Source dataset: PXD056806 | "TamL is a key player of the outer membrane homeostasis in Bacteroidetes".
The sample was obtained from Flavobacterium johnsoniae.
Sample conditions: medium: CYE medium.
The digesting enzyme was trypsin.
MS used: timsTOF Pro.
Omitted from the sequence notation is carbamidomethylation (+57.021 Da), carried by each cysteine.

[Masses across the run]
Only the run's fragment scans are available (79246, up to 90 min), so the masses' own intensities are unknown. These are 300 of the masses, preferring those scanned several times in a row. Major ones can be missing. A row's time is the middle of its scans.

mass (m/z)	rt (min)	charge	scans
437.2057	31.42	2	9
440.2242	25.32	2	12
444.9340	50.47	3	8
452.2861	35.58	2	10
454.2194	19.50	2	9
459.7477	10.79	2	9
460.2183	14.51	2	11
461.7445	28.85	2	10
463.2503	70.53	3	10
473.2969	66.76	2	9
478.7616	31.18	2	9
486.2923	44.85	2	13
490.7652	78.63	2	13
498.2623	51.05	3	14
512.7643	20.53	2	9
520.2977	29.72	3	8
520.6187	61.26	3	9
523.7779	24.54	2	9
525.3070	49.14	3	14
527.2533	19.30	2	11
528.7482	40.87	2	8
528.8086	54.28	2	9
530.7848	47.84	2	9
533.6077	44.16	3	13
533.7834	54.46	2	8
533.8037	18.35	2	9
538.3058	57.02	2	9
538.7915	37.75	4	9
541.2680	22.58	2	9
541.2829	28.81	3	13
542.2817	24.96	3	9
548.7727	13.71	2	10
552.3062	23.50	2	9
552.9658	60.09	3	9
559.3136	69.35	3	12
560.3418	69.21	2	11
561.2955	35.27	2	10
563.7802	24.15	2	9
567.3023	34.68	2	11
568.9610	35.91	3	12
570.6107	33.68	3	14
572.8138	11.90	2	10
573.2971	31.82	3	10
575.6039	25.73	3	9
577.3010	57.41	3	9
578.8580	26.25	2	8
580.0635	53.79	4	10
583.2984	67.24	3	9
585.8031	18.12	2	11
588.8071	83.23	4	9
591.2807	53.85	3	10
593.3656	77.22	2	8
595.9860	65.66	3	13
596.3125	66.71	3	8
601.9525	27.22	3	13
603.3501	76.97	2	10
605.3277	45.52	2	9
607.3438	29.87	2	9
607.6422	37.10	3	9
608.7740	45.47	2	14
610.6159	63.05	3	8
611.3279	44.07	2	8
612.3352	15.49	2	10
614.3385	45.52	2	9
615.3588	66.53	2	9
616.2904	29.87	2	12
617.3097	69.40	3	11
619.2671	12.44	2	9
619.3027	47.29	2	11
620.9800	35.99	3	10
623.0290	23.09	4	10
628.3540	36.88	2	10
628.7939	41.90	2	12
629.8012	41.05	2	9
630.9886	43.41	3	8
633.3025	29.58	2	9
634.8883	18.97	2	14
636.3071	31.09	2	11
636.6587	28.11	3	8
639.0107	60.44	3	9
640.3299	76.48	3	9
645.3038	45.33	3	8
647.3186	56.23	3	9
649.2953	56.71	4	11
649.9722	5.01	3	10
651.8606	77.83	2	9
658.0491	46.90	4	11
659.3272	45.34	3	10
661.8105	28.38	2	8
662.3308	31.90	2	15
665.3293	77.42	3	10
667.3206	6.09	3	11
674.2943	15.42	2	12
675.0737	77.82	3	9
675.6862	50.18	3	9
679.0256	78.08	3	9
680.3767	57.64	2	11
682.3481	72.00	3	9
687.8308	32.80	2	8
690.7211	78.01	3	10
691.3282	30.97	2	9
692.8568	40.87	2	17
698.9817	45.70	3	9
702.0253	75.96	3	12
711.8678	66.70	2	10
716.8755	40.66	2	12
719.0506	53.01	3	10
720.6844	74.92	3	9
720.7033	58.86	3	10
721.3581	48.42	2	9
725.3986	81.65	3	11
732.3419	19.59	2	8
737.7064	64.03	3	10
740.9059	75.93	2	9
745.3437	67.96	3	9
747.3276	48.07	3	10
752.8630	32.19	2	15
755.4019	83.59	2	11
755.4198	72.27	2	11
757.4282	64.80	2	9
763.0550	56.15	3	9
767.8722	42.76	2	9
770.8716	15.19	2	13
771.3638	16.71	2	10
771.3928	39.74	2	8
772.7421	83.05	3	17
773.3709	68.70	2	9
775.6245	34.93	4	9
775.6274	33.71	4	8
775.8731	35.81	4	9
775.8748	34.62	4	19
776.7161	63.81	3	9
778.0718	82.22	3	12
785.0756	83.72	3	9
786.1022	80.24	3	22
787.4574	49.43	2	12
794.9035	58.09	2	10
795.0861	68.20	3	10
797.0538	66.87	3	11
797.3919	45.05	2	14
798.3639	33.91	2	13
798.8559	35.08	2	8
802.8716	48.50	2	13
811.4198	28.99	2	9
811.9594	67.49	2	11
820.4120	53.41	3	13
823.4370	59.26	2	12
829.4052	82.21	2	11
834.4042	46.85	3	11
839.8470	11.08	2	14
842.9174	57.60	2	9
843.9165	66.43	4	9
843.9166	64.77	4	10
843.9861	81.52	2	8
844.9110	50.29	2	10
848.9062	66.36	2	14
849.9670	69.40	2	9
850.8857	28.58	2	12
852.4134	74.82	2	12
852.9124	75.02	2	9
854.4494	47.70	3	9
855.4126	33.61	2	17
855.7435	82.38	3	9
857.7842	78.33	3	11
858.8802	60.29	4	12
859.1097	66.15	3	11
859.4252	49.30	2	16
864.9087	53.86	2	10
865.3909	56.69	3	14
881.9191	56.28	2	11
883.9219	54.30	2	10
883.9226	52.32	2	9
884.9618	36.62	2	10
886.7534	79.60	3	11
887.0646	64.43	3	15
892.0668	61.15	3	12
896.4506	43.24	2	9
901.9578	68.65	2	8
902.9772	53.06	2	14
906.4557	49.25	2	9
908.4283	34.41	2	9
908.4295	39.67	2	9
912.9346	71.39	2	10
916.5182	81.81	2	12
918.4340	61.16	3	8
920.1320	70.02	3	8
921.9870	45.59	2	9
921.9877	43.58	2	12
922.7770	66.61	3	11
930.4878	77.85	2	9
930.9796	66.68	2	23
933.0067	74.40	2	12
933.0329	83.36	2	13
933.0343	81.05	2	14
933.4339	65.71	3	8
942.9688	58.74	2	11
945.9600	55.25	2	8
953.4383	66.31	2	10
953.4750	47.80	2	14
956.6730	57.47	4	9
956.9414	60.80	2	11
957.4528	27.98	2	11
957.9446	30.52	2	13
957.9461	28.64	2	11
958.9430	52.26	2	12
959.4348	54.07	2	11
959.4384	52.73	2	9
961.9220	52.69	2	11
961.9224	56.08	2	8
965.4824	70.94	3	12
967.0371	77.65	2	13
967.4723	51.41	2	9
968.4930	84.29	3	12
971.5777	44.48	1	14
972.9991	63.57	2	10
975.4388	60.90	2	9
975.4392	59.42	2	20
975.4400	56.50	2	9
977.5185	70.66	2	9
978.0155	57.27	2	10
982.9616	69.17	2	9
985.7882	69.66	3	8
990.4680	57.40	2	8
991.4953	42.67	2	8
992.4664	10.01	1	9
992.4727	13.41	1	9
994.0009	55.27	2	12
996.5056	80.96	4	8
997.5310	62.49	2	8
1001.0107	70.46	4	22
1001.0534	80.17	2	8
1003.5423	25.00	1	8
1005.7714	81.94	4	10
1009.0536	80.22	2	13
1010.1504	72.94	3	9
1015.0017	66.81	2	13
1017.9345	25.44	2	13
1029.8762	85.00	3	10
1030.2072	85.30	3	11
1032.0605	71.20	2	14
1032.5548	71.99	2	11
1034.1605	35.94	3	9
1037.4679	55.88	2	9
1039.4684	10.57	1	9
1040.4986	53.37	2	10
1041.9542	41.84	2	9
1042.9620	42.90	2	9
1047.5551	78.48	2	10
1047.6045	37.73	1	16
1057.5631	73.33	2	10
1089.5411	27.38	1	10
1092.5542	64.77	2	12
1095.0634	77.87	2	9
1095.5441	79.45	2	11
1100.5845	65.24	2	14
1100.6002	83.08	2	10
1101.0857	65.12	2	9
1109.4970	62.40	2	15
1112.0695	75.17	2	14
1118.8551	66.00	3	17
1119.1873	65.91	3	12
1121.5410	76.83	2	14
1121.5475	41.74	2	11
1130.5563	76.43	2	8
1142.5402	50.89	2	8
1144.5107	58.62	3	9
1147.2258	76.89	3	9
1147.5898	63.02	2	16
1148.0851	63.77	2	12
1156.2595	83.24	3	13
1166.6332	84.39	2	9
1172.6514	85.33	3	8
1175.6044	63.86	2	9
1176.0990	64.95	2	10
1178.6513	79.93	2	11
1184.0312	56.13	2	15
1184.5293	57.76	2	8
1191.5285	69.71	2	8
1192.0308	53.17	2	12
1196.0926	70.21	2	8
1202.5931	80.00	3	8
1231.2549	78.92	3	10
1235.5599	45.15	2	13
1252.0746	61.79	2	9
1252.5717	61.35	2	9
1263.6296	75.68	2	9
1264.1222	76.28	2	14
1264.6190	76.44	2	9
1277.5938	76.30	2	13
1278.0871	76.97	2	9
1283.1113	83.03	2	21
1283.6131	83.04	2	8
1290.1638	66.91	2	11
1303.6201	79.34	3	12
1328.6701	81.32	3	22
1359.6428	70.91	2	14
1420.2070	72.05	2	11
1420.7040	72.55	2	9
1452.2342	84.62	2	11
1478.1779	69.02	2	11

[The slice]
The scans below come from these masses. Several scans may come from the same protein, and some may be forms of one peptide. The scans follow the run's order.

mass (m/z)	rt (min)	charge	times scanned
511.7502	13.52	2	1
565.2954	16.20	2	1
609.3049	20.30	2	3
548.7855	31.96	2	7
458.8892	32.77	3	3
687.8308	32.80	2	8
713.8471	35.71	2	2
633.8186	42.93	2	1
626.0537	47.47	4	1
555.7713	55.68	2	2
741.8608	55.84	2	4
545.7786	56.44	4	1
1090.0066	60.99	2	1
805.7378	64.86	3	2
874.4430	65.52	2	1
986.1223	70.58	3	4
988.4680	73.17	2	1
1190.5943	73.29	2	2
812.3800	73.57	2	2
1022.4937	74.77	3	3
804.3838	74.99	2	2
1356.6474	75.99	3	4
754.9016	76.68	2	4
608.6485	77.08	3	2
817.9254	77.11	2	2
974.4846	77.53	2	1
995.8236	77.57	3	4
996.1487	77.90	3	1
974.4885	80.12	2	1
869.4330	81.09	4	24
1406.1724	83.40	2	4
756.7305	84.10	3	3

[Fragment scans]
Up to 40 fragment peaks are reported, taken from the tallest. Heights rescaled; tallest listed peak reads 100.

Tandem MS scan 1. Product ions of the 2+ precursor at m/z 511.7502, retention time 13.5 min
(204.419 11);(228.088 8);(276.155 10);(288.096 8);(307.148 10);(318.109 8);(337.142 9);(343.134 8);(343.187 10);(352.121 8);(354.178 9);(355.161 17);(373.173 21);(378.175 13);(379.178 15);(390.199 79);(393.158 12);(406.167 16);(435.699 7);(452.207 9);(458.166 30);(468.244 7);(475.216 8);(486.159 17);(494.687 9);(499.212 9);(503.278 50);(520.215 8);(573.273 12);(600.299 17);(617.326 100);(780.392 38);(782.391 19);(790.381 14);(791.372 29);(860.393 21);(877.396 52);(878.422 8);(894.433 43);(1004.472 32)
Ions assigned: 276.155 (y2 +EK), 390.199 (y3 +N), 503.278 (y4 +I), 617.326 (y5 +N), 780.392 (y6 +Y), 894.433 (y7 +N), 406.167 (b4), 520.215 (b5 +N), 373.173 (y3-NH3), 600.299 (y5-NH3), 877.396 (y7-NH3), 378.175 (a4)
Best match: GANYNINEK [very high, 99%]

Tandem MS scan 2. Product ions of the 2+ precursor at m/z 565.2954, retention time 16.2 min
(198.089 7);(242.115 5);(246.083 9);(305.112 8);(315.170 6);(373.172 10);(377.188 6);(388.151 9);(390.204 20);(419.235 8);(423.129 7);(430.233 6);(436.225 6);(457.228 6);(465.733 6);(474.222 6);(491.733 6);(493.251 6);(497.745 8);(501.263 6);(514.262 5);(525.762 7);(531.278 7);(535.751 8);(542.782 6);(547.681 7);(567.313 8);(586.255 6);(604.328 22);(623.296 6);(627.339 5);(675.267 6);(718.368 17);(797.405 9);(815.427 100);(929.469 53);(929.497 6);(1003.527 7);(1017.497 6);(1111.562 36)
Ions assigned: 390.204 (y3 +NEK), 604.328 (y5 +LT), 718.368 (y6 +N), 815.427 (y7 +P), 929.469 (y8 +N), 315.170 (b3 +TVN), 373.172 (y3-NH3), 474.222 (y4-NH3), 797.405 (y7-H2O)
Best match: TVNPNLTNEK [very high, 99%]

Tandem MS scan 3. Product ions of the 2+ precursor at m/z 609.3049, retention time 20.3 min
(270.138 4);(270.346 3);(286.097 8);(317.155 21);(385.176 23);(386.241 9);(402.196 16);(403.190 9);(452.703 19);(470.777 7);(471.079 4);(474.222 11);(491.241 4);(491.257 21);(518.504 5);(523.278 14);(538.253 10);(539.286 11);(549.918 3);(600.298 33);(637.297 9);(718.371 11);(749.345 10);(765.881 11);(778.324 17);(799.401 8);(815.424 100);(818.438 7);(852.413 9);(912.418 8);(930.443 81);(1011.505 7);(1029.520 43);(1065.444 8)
Compared with scan 2, this peptide measures about 88.02 Da heavier. Shared peaks include scan 2's y6 and y7. Moved by the same mass: scan 2's b3 to 403.190 (b4 here).
Ions assigned: 491.241 (y4), 718.371 (y6 +NL), 815.424 (y7 +P), 930.443 (y8 +N[Deamidated]), 1029.520 (y9 +V), 403.190 (b4), 474.222 (y4-NH3), 1011.505 (y9-H2O), 385.176 (b4-H2O), 600.298 (precursor-H2O²⁺)
Best match: STVN[Deamidated]PNLTNEK [very high, 99%]

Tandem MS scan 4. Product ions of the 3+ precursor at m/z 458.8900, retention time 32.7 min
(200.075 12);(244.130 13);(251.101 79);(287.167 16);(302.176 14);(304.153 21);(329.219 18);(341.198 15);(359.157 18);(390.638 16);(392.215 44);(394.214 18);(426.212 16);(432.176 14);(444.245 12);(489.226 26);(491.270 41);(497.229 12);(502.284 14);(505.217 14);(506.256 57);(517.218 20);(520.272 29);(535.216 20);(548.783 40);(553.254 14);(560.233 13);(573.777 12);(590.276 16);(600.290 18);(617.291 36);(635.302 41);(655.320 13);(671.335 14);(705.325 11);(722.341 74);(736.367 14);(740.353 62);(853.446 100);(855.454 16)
Ions assigned: 392.215 (y4), 506.256 (y5 +N), 740.353 (y7 +SF), 853.446 (y8 +I), 491.270 (y9²⁺ +K), 548.783 (y10²⁺ +D), 635.302 (b5), 722.341 (b6 +S), 287.167 (y3-H2O), 489.226 (y5-NH3), 617.291 (b5-H2O), 251.101 (a2), 244.130 (internal DK), 329.219 (internal KIS), 444.245 (internal DKIS), 520.272 (internal YDKI)
Best match: DYDKISFNSTGK [very high, 99%]

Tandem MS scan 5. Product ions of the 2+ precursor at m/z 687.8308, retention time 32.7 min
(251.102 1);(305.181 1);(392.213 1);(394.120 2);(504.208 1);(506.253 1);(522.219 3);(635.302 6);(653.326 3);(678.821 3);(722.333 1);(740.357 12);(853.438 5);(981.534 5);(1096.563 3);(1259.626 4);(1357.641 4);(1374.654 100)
Same neutral mass as scan 4, in a different charge state and at about the same time. Recurring here: scan 4's b5, b6, y4, y5, y7 and y8.
Ions assigned: 305.181 (y3 +TGK), 392.213 (y4 +S), 506.253 (y5 +N), 653.326 (y6 +F), 740.357 (y7 +S), 853.438 (y8 +I), 981.534 (y9 +K), 1096.563 (y10 +D), 1259.626 (y11 +Y), 394.120 (b3 +DYD), 522.219 (b4 +K), 635.302 (b5 +I), 722.333 (b6 +S), 504.208 (b4-H2O), 251.102 (a2), 678.821 (precursor-H2O²⁺), 1374.654 (precursor)
Best match: DYDKISFNSTGK [very high, 99%]

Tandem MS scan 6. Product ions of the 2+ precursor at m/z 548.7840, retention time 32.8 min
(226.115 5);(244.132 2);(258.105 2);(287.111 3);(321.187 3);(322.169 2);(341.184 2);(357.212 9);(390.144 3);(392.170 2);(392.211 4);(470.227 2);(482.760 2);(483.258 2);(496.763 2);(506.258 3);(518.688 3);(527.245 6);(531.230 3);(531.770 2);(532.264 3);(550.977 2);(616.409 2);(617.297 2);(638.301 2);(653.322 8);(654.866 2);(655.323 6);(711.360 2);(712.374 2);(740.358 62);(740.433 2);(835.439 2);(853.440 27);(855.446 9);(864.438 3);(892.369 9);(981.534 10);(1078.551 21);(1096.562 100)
Compared with scan 5, the neutral mass is about 278.09 Da lighter. The peaks in common include scan 5's y4, y5, y6, y7, y8 and y9. Moved by the same mass: scan 5's b4 to 244.132 (b2 here), b5 to 357.212 (b3 here).
Ions assigned: 392.211 (y4), 506.258 (y5 +N), 653.322 (y6 +F), 740.358 (y7 +S), 853.440 (y8 +I), 981.534 (y9 +K), 244.132 (b2 +DK), 357.212 (b3 +I), 835.439 (y8-H2O), 482.760 (y9-NH3²⁺), 226.115 (b2-H2O), 1096.562 (precursor), 483.258 (y9-NH3²⁺ M+1)
Best match: DKISFNSTGK [very high, 99%]

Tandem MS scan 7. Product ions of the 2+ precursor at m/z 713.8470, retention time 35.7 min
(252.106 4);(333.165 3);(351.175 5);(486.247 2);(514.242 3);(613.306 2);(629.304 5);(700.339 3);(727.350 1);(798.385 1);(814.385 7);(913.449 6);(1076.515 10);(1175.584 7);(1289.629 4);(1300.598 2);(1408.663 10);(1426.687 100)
Ions assigned: 629.304 (y5), 700.339 (y6 +A), 814.385 (y7 +N), 913.449 (y8 +V), 1076.515 (y9 +Y), 1175.584 (y10 +V), 1289.629 (y11 +N), 252.106 (b2 +HN), 351.175 (b3 +V), 514.242 (b4 +Y), 613.306 (b5 +V), 727.350 (b6 +N), 798.385 (b7 +A), 333.165 (b3-H2O), 486.247 (a4), 1426.687 (precursor)
Best match: HNVYVNAGFYSR [very high, 99%]

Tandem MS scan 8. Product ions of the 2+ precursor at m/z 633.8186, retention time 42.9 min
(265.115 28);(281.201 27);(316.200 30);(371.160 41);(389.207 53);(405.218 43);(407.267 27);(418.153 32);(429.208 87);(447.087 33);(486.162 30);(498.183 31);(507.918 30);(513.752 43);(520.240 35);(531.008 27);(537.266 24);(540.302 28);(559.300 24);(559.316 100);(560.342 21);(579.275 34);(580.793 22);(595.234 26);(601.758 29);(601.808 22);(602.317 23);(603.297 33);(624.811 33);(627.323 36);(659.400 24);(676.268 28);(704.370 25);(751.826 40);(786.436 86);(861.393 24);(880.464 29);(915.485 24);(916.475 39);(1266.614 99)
Ions assigned: 389.207 (y4), 559.316 (y6 +LG), 786.436 (y8 +NI), 915.485 (y9 +E), 595.234 (b5), 429.208 (y5-NH3), 861.393 (b8-NH3), 624.811 (precursor-H2O²⁺), 520.240 (internal YENI)
Best match: TSYENILGGNAK [moderate, 80%]

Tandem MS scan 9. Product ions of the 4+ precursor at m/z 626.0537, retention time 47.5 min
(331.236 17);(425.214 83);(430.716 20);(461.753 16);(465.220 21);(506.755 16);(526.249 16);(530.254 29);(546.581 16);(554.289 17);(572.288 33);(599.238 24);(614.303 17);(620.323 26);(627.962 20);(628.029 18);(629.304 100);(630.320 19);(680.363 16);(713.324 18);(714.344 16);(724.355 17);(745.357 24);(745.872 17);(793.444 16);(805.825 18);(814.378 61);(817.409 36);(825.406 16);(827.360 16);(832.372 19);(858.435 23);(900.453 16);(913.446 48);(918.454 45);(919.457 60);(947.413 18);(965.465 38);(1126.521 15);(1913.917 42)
Compared with scan 7, the neutral mass is about 1074.51 Da heavier. Recurring here: that scan's y5, y7 and y8.
Ions assigned: 425.214 (y3 +YSR), 572.288 (y4 +F), 629.304 (y5 +G), 814.378 (y7 +NA), 913.446 (y8 +V), 947.413 (b9), 530.254 (b14³⁺), 965.465 (b18²⁺)
Best match: AGANYNINEKHNVYVNAGFYSR [high, 90%]

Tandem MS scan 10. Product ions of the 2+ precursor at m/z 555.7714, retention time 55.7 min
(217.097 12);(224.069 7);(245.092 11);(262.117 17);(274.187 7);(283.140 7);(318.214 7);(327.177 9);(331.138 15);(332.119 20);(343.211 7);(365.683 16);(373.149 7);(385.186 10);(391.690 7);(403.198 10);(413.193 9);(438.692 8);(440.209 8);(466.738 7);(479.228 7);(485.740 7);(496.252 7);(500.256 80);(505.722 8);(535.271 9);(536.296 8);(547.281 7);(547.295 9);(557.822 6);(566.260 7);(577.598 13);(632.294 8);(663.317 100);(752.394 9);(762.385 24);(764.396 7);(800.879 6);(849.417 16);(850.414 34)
Ions assigned: 500.256 (y4), 663.317 (y5 +Y), 762.385 (y6 +V), 849.417 (y7 +S), 262.117 (b2 +FN), 245.092 (b2-NH3), 331.138 (b3-H2O), 332.119 (b3-NH3)
Best match: FNSVYPNNR [very high, 99%]

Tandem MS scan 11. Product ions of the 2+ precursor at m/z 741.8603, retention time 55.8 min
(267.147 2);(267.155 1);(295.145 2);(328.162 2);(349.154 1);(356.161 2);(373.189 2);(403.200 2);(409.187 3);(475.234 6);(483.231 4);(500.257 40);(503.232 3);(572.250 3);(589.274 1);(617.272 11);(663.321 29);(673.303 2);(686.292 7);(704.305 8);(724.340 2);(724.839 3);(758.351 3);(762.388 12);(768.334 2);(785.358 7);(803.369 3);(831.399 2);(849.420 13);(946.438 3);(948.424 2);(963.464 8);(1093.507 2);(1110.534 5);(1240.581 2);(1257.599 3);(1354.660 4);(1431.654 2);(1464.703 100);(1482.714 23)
Compared with scan 10, this peptide measures about 372.18 Da heavier. Shared peaks include scan 10's y4, y5, y6 and y7.
Ions assigned: 403.200 (y3 +NNR), 500.257 (y4 +P), 663.321 (y5 +Y), 762.388 (y6 +V), 849.420 (y7 +S), 963.464 (y8 +N), 1110.534 (y9 +F), 1257.599 (y10 +F), 1354.660 (y11 +P), 373.189 (b3 +QPF), 483.231 (y4-NH3), 946.438 (y8-NH3), 1093.507 (y9-NH3), 1240.581 (y10-NH3), 356.161 (b3-NH3), 503.232 (b4-NH3), 617.272 (b5-NH3), 704.305 (b6-NH3), 803.369 (b7-NH3), 1482.714 (precursor), 267.147 (internal FF-CO), 295.145 (internal FF), 409.187 (internal FFN)
Best match: QPFFNSVYPNNR [very high, 99%]

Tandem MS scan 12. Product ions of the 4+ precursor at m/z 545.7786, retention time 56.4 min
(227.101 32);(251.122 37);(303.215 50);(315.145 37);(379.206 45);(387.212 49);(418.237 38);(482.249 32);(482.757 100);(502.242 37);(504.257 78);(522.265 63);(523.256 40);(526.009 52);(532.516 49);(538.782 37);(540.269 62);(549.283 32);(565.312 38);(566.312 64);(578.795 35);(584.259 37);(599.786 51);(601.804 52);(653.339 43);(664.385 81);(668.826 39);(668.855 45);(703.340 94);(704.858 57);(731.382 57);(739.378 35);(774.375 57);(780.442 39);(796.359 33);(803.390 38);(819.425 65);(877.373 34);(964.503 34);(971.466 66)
Ions assigned: 303.215 (y2 +KR), 418.237 (y3 +D), 565.312 (y4 +F), 664.385 (y5 +V), 964.503 (y7 +WN), 482.757 (y7²⁺), 653.339 (y10²⁺ +NVQ), 739.378 (y12²⁺ +AT), 540.269 (b5), 703.340 (b6 +Y), 774.375 (b7 +A), 522.265 (b5-H2O), 971.466 (b9-H2O), 599.786 (b11-H2O²⁺), 315.145 (internal QW)
Best match: HLTSTYATNVQWNVFDKR [very high, 99%]

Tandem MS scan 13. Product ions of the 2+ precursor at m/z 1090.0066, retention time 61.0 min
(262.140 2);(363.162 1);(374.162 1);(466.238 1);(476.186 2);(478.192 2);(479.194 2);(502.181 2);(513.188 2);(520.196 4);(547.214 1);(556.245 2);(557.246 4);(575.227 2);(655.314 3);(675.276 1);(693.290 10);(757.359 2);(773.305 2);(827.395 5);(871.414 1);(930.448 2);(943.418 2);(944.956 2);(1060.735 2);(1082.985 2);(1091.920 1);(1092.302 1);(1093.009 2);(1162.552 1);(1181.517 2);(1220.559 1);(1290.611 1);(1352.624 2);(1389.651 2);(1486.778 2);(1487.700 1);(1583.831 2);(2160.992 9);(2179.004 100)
Ions assigned: 262.140 (y2 +DK), 556.245 (y4 +YM), 655.314 (y5 +V), 827.395 (y7 +AT), 1162.552 (y10 +YTA), 1290.611 (y12 +AG), 1389.651 (y13 +V), 363.162 (b3 +YQA), 478.192 (b4 +D), 693.290 (b6 +NT), 1352.624 (b13), 675.276 (b6-H2O), 773.305 (b7-NH3), 943.418 (b9-NH3), 2179.004 (precursor)
Best match: YQADNTPVAGYTAATVYMDK [very high, 99%]

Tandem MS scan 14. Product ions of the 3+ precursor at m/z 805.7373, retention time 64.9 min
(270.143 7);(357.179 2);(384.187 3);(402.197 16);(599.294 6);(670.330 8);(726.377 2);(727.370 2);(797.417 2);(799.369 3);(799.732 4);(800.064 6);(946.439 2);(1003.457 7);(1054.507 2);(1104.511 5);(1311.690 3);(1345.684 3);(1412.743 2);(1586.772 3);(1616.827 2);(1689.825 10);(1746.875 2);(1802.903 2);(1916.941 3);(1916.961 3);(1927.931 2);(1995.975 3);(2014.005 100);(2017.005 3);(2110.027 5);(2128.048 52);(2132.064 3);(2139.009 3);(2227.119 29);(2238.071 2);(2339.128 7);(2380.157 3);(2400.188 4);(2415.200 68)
Ions assigned: 599.294 (y5), 670.330 (y6 +A), 799.369 (y7 +E), 946.439 (y8 +F), 1003.457 (y9 +G), 1104.511 (y10 +T), 1345.684 (y12 +KI), 1689.825 (y15 +TNE), 1802.903 (y16 +L), 1916.941 (y17 +N), 2014.005 (y18 +P), 2128.048 (y19 +N), 2227.119 (y20 +V), 402.197 (b4), 726.377 (b7 +PNL), 1311.690 (b12), 1412.743 (b13 +T), 1616.827 (b15 +GF), 1995.975 (y18-H2O), 2110.027 (y19-H2O), 270.143 (b3-H2O), 384.187 (b4-H2O), 799.732 (precursor-H2O³⁺), 800.064 (precursor-NH3³⁺), 2415.200 (precursor)
Best match: STVNPNLTNEKITGFEAGYGFR [very high, 99%]

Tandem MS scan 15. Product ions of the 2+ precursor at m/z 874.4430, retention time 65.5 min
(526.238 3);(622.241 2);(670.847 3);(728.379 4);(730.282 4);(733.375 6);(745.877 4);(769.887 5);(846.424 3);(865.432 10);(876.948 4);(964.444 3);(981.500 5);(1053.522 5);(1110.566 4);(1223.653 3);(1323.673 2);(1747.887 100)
Ions assigned: 733.375 (b6), 981.500 (b8 +FT), 865.432 (precursor-H2O²⁺), 1747.887 (precursor)
Best match: VRWYGAFTQLEYSK [low, 60%]

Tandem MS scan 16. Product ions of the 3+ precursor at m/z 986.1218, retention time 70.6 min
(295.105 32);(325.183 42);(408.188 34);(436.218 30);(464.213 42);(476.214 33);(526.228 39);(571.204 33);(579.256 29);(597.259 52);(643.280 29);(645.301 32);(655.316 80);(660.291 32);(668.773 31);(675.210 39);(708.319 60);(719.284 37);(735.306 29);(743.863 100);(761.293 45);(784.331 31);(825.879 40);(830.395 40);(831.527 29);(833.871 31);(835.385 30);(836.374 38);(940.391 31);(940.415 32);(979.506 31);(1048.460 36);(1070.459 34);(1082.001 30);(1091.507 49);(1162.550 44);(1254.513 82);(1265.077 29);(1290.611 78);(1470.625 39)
Ions assigned: 655.316 (y5), 1162.550 (y10), 1290.611 (y12 +AG), 743.863 (y14²⁺ +PV), 940.415 (b9), 526.228 (b6-NH3), 597.259 (b7-NH3)
Best match: GNASVNAYYQADNTPVAGYTAATVYMDK picked at isotope +1 [low, 40%]; or GNASVNAYYQADN[Deamidated]TPVAGYTAATVYMDK [very low, 10%]; or GNASVNAYYQ[Deamidated]ADNTPVAGYTAATVYMDK [very low, 5%]

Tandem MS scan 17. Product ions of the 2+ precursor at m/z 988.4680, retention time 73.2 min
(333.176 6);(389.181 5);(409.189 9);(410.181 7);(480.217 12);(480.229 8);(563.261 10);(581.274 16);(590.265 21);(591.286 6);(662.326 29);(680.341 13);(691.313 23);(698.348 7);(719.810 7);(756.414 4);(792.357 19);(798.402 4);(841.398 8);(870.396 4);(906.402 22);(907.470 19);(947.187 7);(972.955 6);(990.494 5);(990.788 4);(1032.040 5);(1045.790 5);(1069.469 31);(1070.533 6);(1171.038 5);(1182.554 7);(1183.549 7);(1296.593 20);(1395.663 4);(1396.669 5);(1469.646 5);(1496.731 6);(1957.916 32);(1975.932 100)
Ions assigned: 590.265 (y4), 691.313 (y5 +T), 792.357 (y6 +T), 906.402 (y7 +N), 1069.469 (y8 +Y), 1182.554 (y9 +L), 1296.593 (y10 +N), 1395.663 (y11 +V), 698.348 (y11²⁺), 1496.731 (y12 +T), 841.398 (y14²⁺ +NA), 409.189 (b3 +FFN), 480.229 (b4 +A), 581.274 (b5 +T), 680.341 (b6 +V), 907.470 (b8 +NL), 1070.533 (b9 +Y), 563.261 (b5-H2O), 662.326 (b6-H2O), 1975.932 (precursor), 389.181 (internal TTW), 1183.549 (y9 M+1), 1396.669 (y11 M+1)
Best match: FFNATVNLYNTTWNDR [very high, 99%]

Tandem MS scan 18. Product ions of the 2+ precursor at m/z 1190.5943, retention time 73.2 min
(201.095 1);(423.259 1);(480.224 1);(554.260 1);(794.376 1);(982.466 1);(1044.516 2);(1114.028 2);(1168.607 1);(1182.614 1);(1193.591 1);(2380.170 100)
Ions assigned: 423.259 (y3 +YLK), 480.224 (b4), 794.376 (b7 +TVN), 2380.170 (precursor)
Best match: FFNATVNLYNTTWNDRYLK [low, 60%]

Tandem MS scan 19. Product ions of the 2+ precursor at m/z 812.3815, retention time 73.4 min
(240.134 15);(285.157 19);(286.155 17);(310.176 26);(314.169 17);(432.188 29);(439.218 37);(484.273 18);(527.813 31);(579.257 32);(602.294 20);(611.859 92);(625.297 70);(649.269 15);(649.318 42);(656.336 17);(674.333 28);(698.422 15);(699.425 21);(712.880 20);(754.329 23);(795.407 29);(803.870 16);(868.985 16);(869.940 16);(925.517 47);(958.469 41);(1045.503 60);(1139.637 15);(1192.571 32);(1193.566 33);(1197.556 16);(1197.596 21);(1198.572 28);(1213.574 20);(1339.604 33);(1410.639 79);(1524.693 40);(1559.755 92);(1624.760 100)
Ions assigned: 310.176 (y2 +YK), 439.218 (y3 +E), 625.297 (y4 +W), 795.407 (y6 +GI), 958.469 (y7 +Y), 1045.503 (y8 +S), 1192.571 (y9 +F), 1339.604 (y10 +M[Oxidation]), 1410.639 (y11 +A), 1524.693 (y12 +N), 285.157 (b3 +VNA), 432.188 (b4 +M[Oxidation]), 579.257 (b5 +F), 754.329 (y12-NH3²⁺), 602.294 (b6-CH4SO), 649.269 (b6-NH3), 803.870 (precursor-NH3²⁺), 1193.566 (y9 M+1)
Best match: VNAM[Oxidation]FSYGIWEYK [very high, 99%]

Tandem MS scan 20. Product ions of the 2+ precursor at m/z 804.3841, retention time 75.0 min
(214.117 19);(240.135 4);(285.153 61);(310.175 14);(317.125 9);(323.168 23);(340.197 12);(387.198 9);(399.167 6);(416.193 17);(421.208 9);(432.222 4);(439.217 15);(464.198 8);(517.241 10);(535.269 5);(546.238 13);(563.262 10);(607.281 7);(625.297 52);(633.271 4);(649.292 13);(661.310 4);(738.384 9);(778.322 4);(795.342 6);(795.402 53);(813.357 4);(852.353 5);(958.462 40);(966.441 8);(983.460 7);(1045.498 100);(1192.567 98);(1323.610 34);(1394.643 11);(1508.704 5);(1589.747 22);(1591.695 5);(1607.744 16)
Compared with scan 19, the neutral mass is about 15.99 Da lighter. Recurring here: that scan's b3, y2, y3, y4, y6, y7, y8 and y9. Moved by the same mass: scan 19's b4 to 416.193, b5 to 563.262, y10 to 1323.610, y11 to 1394.643.
Ions assigned: 310.175 (y2 +YK), 439.217 (y3 +E), 625.297 (y4 +W), 738.384 (y5 +I), 795.402 (y6 +G), 958.462 (y7 +Y), 1045.498 (y8 +S), 1192.567 (y9 +F), 1323.610 (y10 +M), 1394.643 (y11 +A), 214.117 (b2 +VN), 285.153 (b3 +A), 416.193 (b4 +M), 563.262 (b5 +F), 813.357 (b7 +SY), 983.460 (b9 +GI), 421.208 (y3-H2O), 607.281 (y4-H2O), 399.167 (b4-NH3), 546.238 (b5-NH3), 633.271 (b6-NH3), 795.342 (b7-H2O), 966.441 (b9-NH3), 535.269 (a5), 1607.744 (precursor), 317.125 (internal NAM), 464.198 (internal NAMF)
Best match: VNAMFSYGIWEYK [very high, 99%]

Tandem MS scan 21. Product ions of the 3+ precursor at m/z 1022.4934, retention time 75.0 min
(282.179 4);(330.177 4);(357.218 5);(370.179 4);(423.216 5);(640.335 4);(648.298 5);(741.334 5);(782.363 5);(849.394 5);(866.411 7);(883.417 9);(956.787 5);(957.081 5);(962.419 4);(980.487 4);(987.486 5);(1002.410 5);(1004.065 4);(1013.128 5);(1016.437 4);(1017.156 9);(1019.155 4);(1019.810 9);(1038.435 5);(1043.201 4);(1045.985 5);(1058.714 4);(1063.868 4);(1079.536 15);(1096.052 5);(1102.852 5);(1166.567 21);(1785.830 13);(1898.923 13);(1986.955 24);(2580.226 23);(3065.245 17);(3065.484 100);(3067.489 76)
Ions assigned: 782.363 (y7), 883.417 (y8 +T), 1079.536 (y10 +PV), 1166.567 (y11 +S), 640.335 (y12²⁺ +L), 2580.226 (y23), 1986.955 (b18), 282.179 (b3-H2O), 3065.484 (precursor)
Best match: VTVDAN[Deamidated]YNFNDKLYAGLSPVTFTSADNK [very low, 15%]; or VTVDANYN[Deamidated]FNDKLYAGLSPVTFTSADNK [very low, 15%]; or VTVDANYNFN[Deamidated]DKLYAGLSPVTFTSADNK [very low, 10%]; or VTVDANYNFNDKLYAGLSPVTFTSADNK picked at isotope +1 [very low, 10%]

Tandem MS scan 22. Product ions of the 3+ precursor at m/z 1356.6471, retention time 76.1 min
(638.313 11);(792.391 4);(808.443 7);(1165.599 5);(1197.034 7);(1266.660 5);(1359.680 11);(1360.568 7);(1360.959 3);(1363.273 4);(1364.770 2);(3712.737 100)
Ions assigned: 792.391 (y7), 3712.737 (y36), 638.313 (b8), 808.443 (b10 +GI), 1165.599 (b14), 1266.660 (b15 +T)
Best match: GNALPAGGGIAANTTYTEFTGLNEVHSGIEFEGSSNITDR [low, 60%]

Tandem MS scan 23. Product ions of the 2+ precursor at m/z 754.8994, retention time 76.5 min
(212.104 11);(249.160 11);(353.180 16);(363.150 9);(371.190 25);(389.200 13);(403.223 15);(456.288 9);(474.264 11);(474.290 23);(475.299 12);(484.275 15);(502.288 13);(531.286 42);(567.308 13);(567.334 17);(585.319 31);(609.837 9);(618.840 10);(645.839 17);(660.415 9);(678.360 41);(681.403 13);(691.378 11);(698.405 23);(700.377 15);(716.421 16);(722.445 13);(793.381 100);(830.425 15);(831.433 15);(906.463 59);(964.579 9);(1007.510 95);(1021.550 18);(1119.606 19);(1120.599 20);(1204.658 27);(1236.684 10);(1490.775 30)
Ions assigned: 474.264 (y4), 531.286 (y5 +G), 678.360 (y6 +F), 793.381 (y7 +D), 906.463 (y8 +L), 1007.510 (y9 +T), 1120.599 (y10 +L), 389.200 (b4), 502.288 (b5 +L), 716.421 (b7 +TL), 831.433 (b8 +D), 645.839 (y12-H2O²⁺), 371.190 (b4-H2O), 484.275 (b5-H2O), 585.319 (b6-H2O), 698.405 (b7-H2O), 474.290 (a5)
Best match: LSSTLTLDFGIDAR [very high, 99%]

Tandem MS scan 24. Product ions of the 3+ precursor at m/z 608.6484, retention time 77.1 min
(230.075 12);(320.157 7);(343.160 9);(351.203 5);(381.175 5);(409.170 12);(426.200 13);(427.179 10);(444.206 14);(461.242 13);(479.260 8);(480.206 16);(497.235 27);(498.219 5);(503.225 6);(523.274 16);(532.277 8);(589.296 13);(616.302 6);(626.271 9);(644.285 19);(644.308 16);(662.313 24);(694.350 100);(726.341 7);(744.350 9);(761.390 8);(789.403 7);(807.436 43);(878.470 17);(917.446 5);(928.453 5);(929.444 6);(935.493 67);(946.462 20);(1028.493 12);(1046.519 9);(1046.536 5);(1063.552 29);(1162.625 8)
Ions assigned: 351.203 (y3 +GFK), 479.260 (y4 +Q), 694.350 (y6 +SQ), 807.436 (y7 +I), 878.470 (y8 +A), 935.493 (y9 +G), 1063.552 (y10 +Q), 532.277 (y10²⁺), 1162.625 (y11 +V), 230.075 (b2 +ND), 343.160 (b3 +L), 444.206 (b4 +T), 662.313 (b6 +AF), 946.462 (b9 +VQG), 1046.519 (y10-NH3), 523.274 (y10-H2O²⁺), 426.200 (b4-H2O), 427.179 (b4-NH3), 497.235 (b5-H2O), 498.219 (b5-NH3), 644.308 (b6-H2O), 744.350 (b7-NH3), 928.453 (b9-H2O), 320.157 (internal TAF)
Best match: NDLTAFVQGAISQQGFK [moderate, 65%]; or DNLTAFVQGAISQQGFK [very low, 20%]
The fragments do not clearly separate these candidates.

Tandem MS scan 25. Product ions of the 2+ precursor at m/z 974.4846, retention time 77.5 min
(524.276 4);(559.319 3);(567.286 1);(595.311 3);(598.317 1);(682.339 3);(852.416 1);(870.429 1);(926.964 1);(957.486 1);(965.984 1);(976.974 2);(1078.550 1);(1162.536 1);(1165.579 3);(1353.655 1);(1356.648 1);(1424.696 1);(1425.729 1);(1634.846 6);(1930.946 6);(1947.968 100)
Ions assigned: 559.319 (y6), 1078.550 (y10), 1165.579 (y11 +S), 1353.655 (y13 +ST), 1424.696 (y14 +A), 1634.846 (y16 +PL), 524.276 (b5), 595.311 (b6 +A), 682.339 (b7 +S), 870.429 (b9 +TS), 1162.536 (b11 +YE), 852.416 (b9-H2O), 965.984 (precursor-NH3²⁺), 1947.968 (precursor)
Best match: PTDPLASTSYENILGGNAK [high, 90%]

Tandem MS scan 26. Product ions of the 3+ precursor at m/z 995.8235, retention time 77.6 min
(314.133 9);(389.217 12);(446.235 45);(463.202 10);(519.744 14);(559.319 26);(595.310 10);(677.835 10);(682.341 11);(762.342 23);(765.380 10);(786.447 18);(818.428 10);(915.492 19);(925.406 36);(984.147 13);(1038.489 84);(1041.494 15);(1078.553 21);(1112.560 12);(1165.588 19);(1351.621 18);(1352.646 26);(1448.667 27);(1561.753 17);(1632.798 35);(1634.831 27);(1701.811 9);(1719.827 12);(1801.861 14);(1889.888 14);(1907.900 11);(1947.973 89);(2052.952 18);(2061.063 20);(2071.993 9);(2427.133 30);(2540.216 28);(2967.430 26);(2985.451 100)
Against scan 25, the neutral mass is about 1037.49 Da heavier. Shared peaks include that scan's y6, y10, y11 and y16. Shifted by that mass: scan 25's b5 to 1561.753 (b13 here), b6 to 1632.798 (b14 here), b7 to 1719.827 (b15 here), b9 to 1907.900 (b17 here).
Ions assigned: 389.217 (y4), 446.235 (y5 +G), 559.319 (y6 +L), 786.447 (y8 +NI), 915.492 (y9 +E), 1078.553 (y10 +Y), 1165.588 (y11 +S), 1634.831 (y16), 1947.973 (y19 +PTD), 2061.063 (y20 +L), 1112.560 (y21²⁺ +Y), 762.342 (b6), 925.406 (b7 +Y), 463.202 (b7²⁺), 1038.489 (b8 +L), 519.744 (b8²⁺), 1351.621 (b11 +PTD), 1448.667 (b12 +P), 1561.753 (b13 +L), 1632.798 (b14 +A), 1719.827 (b15 +S), 1907.900 (b17 +TS), 2427.133 (b21), 2540.216 (b22 +L), 1701.811 (b15-H2O), 1889.888 (b17-H2O), 2052.952 (b18-H2O), 2985.451 (precursor), 314.133 (internal PTD), 595.310 (internal PTDPLA)
Best match: REDDFVYLPTDPLASTSYENILGGNAK [very high, 99%]

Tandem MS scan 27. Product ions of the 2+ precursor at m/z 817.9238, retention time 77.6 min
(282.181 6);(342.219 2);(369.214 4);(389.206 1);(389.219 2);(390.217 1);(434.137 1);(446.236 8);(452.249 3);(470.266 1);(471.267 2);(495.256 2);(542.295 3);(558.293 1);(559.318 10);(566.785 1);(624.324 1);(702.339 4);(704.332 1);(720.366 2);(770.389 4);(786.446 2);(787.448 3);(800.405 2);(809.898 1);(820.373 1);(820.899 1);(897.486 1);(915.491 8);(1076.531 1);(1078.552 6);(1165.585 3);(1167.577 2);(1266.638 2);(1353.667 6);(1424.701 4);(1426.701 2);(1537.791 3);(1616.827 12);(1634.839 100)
Compared with scan 25, this peptide measures about 313.12 Da lighter. The peaks in common include that scan's y6, y10, y11, y13 and y14. Shifted by that mass: that scan's b6 to 282.181 (b3 here), b7 to 369.214 (b4 here).
Ions assigned: 389.219 (y4), 446.236 (y5 +G), 559.318 (y6 +L), 786.446 (y8 +NI), 915.491 (y9 +E), 1078.552 (y10 +Y), 1165.585 (y11 +S), 1266.638 (y12 +T), 1353.667 (y13 +S), 1424.701 (y14 +A), 1537.791 (y15 +L), 282.181 (b3 +PLA), 369.214 (b4 +S), 470.266 (b5 +T), 720.366 (b7 +SY), 1076.531 (b10 +ENI), 542.295 (y6-NH3), 897.486 (y9-H2O), 704.332 (y14-NH3²⁺), 452.249 (b5-H2O), 702.339 (b7-H2O), 1634.839 (precursor)
Best match: PLASTSYENILGGNAK [very high, 99%]

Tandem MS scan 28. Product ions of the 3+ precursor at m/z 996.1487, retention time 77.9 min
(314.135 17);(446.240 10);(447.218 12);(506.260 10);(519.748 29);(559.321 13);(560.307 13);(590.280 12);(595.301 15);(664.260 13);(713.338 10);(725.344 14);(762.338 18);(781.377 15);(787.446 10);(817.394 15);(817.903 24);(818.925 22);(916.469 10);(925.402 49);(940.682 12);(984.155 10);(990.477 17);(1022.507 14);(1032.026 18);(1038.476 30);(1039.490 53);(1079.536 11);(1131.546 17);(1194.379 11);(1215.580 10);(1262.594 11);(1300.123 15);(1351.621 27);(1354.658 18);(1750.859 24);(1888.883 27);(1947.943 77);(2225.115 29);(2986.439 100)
Relative to scan 26, the neutral mass is about 0.98 Da heavier. Shared peaks include scan 26's b6, b7, b8, b8²⁺ and b11. Moved by the same mass: scan 26's y5 to 447.218, y6 to 560.307, y9 to 916.469, y10 to 1079.536.
Ions assigned: 447.218 (y5), 560.307 (y6 +L), 787.446 (y8 +NI), 916.469 (y9 +E), 1079.536 (y10 +Y), 1354.658 (y13 +STS), 713.338 (y14²⁺ +A), 1750.859 (y17 +DPL), 2225.115 (y21), 762.338 (b6), 925.402 (b7 +Y), 1038.476 (b8 +L), 519.748 (b8²⁺), 1351.621 (b11 +PTD), 781.377 (b13²⁺ +PL), 1022.507 (y20-H2O²⁺), 990.477 (precursor-NH3³⁺), 2986.439 (precursor), 314.135 (internal PTD)
Best match: REDDFVYLPTDPLASTSYENILGGN[Deamidated]AK [low, 55%]; or REDDFVYLPTDPLASTSYEN[Deamidated]ILGGNAK [very low, 30%]
These differ only in where the modification sits.

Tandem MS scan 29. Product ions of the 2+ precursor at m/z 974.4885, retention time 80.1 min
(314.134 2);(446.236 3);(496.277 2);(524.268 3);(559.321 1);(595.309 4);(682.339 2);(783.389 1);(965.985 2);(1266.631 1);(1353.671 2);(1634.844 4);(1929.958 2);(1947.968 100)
Same precursor as scan 25, but 3 min later. Shared peaks include scan 25's b5, b6, b7, y6, y13 and y16.
Ions assigned: 446.236 (y5), 559.321 (y6 +L), 1266.631 (y12), 1353.671 (y13 +S), 1634.844 (y16 +PLA), 314.134 (b3 +PTD), 524.268 (b5 +PL), 595.309 (b6 +A), 682.339 (b7 +S), 783.389 (b8 +T), 496.277 (a5), 1947.968 (precursor)
Best match: PTDPLASTSYENILGGNAK [high, 90%]

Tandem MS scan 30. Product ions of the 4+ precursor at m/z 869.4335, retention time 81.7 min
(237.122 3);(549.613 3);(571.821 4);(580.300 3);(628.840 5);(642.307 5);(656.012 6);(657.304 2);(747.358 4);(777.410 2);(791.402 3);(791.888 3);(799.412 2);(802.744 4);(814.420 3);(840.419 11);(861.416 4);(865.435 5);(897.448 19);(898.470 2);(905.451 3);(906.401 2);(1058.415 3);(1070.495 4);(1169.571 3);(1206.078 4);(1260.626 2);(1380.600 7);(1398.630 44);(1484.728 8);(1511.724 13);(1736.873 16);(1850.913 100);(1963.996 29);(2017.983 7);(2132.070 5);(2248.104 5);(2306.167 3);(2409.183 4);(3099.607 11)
Ions assigned: 628.840 (y12²⁺), 840.419 (y15²⁺ +EFF), 1736.873 (y16 +G), 897.448 (y17²⁺ +G), 1850.913 (y18 +G), 1963.996 (y19 +L), 2306.167 (y22 +NDL), 1070.495 (b9), 1169.571 (b10 +V), 642.307 (b11²⁺ +N), 1398.630 (b12 +D), 1511.724 (b13 +L), 747.358 (b13-H2O²⁺), 861.416 (b16-NH3²⁺), 237.122 (a2)
Best match: TYTGYHFTVVNDLLGGGEFFDNTVASLRPAGR [high, 90%]

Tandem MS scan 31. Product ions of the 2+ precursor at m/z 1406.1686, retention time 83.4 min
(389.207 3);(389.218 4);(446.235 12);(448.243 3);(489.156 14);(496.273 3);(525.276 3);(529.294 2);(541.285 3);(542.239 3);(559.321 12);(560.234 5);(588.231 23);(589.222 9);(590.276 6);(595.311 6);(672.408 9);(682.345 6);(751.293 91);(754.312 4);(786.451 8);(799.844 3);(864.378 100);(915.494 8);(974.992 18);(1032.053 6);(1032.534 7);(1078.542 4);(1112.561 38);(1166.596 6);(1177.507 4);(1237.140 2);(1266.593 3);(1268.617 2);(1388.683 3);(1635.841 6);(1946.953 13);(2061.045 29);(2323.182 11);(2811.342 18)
Ions assigned: 389.218 (y4), 446.235 (y5 +G), 559.321 (y6 +L), 672.408 (y7 +I), 786.451 (y8 +N), 915.494 (y9 +E), 1078.542 (y10 +Y), 2061.045 (y20), 1112.561 (y21²⁺ +Y), 2323.182 (y22 +V), 489.156 (b4), 588.231 (b5 +V), 751.293 (b6 +Y), 864.378 (b7 +L), 1177.507 (b10 +PTD), 560.234 (a5), 2811.342 (precursor), 595.311 (internal PTDPLA)
Best match: [Glu->pyro-Glu]-EDDFVYLPTDPLASTSYENILGGNAK [low, 40%]

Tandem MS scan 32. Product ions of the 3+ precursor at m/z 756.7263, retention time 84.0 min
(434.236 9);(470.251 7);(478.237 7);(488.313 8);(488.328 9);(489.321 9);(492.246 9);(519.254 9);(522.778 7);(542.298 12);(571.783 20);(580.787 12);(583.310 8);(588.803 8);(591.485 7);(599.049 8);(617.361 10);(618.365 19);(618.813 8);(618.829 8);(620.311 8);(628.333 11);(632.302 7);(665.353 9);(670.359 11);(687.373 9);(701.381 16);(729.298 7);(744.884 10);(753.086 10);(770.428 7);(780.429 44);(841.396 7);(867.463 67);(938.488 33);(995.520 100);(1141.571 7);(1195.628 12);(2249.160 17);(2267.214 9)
Ions assigned: 488.313 (y4), 617.361 (y5 +E), 780.429 (y6 +Y), 867.463 (y7 +S), 434.236 (y7²⁺), 938.488 (y8 +A), 995.520 (y9 +G), 1195.628 (y11 +SL), 665.353 (b14²⁺), 492.246 (b10-H2O²⁺), 1141.571 (b12-H2O), 571.783 (b12-NH3²⁺), 628.333 (b13-NH3²⁺), 618.365 (y5 M+1)
Best match: VKVGDAAQMTASLGASYEVLTR picked at isotope +1 [high, 85%]

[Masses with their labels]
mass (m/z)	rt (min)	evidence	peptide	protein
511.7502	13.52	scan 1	GANYNINEK	SusC-like TonB-dependent receptor (A5FLZ8)
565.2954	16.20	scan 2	TVNPNLTNEK	SusC-like TonB-dependent receptor (A5FLZ8)
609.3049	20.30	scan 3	STVN[Deamidated]PNLTNEK	SusC-like TonB-dependent receptor (A5FLZ8)
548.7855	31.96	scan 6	DKISFNSTGK	SusC-like TonB-dependent receptor (A5FLZ8)
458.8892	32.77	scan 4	DYDKISFNSTGK	SusC-like TonB-dependent receptor (A5FLZ8)
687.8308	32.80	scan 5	DYDKISFNSTGK	SusC-like TonB-dependent receptor (A5FLZ8)
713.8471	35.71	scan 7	HNVYVNAGFYSR	SusC-like TonB-dependent receptor (A5FLZ8)
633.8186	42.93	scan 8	TSYENILGGNAK (uncertain)	SusC-like TonB-dependent receptor (A5FLZ8), if the peptide is right
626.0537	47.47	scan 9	AGANYNINEKHNVYVNAGFYSR	SusC-like TonB-dependent receptor (A5FLZ8)
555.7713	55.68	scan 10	FNSVYPNNR	SusC-like TonB-dependent receptor (A5FLZ8)
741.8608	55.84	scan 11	QPFFNSVYPNNR	SusC-like TonB-dependent receptor (A5FLZ8)
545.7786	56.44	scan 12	HLTSTYATNVQWNVFDKR	SusC-like TonB-dependent receptor (A5FLZ8)
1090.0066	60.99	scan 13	YQADNTPVAGYTAATVYMDK	SusC-like TonB-dependent receptor (A5FLZ8)
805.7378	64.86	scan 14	STVNPNLTNEKITGFEAGYGFR	SusC-like TonB-dependent receptor (A5FLZ8)
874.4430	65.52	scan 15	VRWYGAFTQLEYSK (uncertain)	SusC-like TonB-dependent receptor (A5FLZ8), if the peptide is right
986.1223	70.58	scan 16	GNASVNAYYQADNTPVAGYTAATVYMDK picked at isotope +1 (only a guess)	SusC-like TonB-dependent receptor (A5FLZ8), if the peptide is right
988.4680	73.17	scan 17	FFNATVNLYNTTWNDR	SusC-like TonB-dependent receptor (A5FLZ8)
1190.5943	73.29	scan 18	FFNATVNLYNTTWNDRYLK (uncertain)	SusC-like TonB-dependent receptor (A5FLZ8), if the peptide is right
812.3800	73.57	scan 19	VNAM[Oxidation]FSYGIWEYK	SusC-like TonB-dependent receptor (A5FLZ8)
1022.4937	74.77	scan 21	VTVDAN[Deamidated]YNFNDKLYAGLSPVTFTSADNK (only a guess)	SusC-like TonB-dependent receptor (A5FLZ8), if the peptide is right
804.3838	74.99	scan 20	VNAMFSYGIWEYK	SusC-like TonB-dependent receptor (A5FLZ8)
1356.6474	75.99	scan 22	GNALPAGGGIAANTTYTEFTGLNEVHSGIEFEGSSNITDR (uncertain)	SusC-like TonB-dependent receptor (A5FLZ8), if the peptide is right
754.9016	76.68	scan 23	LSSTLTLDFGIDAR	SusC-like TonB-dependent receptor (A5FLZ8)
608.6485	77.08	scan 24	NDLTAFVQGAISQQGFK (uncertain)	-
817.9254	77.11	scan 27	PLASTSYENILGGNAK	SusC-like TonB-dependent receptor (A5FLZ8)
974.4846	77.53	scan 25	PTDPLASTSYENILGGNAK	SusC-like TonB-dependent receptor (A5FLZ8)
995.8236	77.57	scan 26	REDDFVYLPTDPLASTSYENILGGNAK	SusC-like TonB-dependent receptor (A5FLZ8)
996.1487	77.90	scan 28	REDDFVYLPTDPLASTSYENILGGN[Deamidated]AK (site uncertain)	SusC-like TonB-dependent receptor (A5FLZ8)
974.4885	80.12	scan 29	PTDPLASTSYENILGGNAK	SusC-like TonB-dependent receptor (A5FLZ8)
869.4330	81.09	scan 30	TYTGYHFTVVNDLLGGGEFFDNTVASLRPAGR	SusC-like TonB-dependent receptor (A5FLZ8)
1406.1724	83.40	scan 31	[Glu->pyro-Glu]-EDDFVYLPTDPLASTSYENILGGNAK (only a guess)	SusC-like TonB-dependent receptor (A5FLZ8), if the peptide is right
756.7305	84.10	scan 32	VKVGDAAQMTASLGASYEVLTR picked at isotope +1	SusC-like TonB-dependent receptor (A5FLZ8)

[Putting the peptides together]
- Scans 1, 2, 3, 4, 5, 6, 7, 9, 10, 11, 12, 13, 14, 17, 19, 20, 23, 25, 26, 27, 28, 29, 30 and 32: 20 peptides of SusC-like TonB-dependent receptor (Fjoh_0736, A5FLZ8). These scans cover residues 500-575, 607-689, 692-707, 753-765 and 774-815 of its 942 residues. Scans 8, 15, 16, 18, 21, 22 and 31 may belong here too.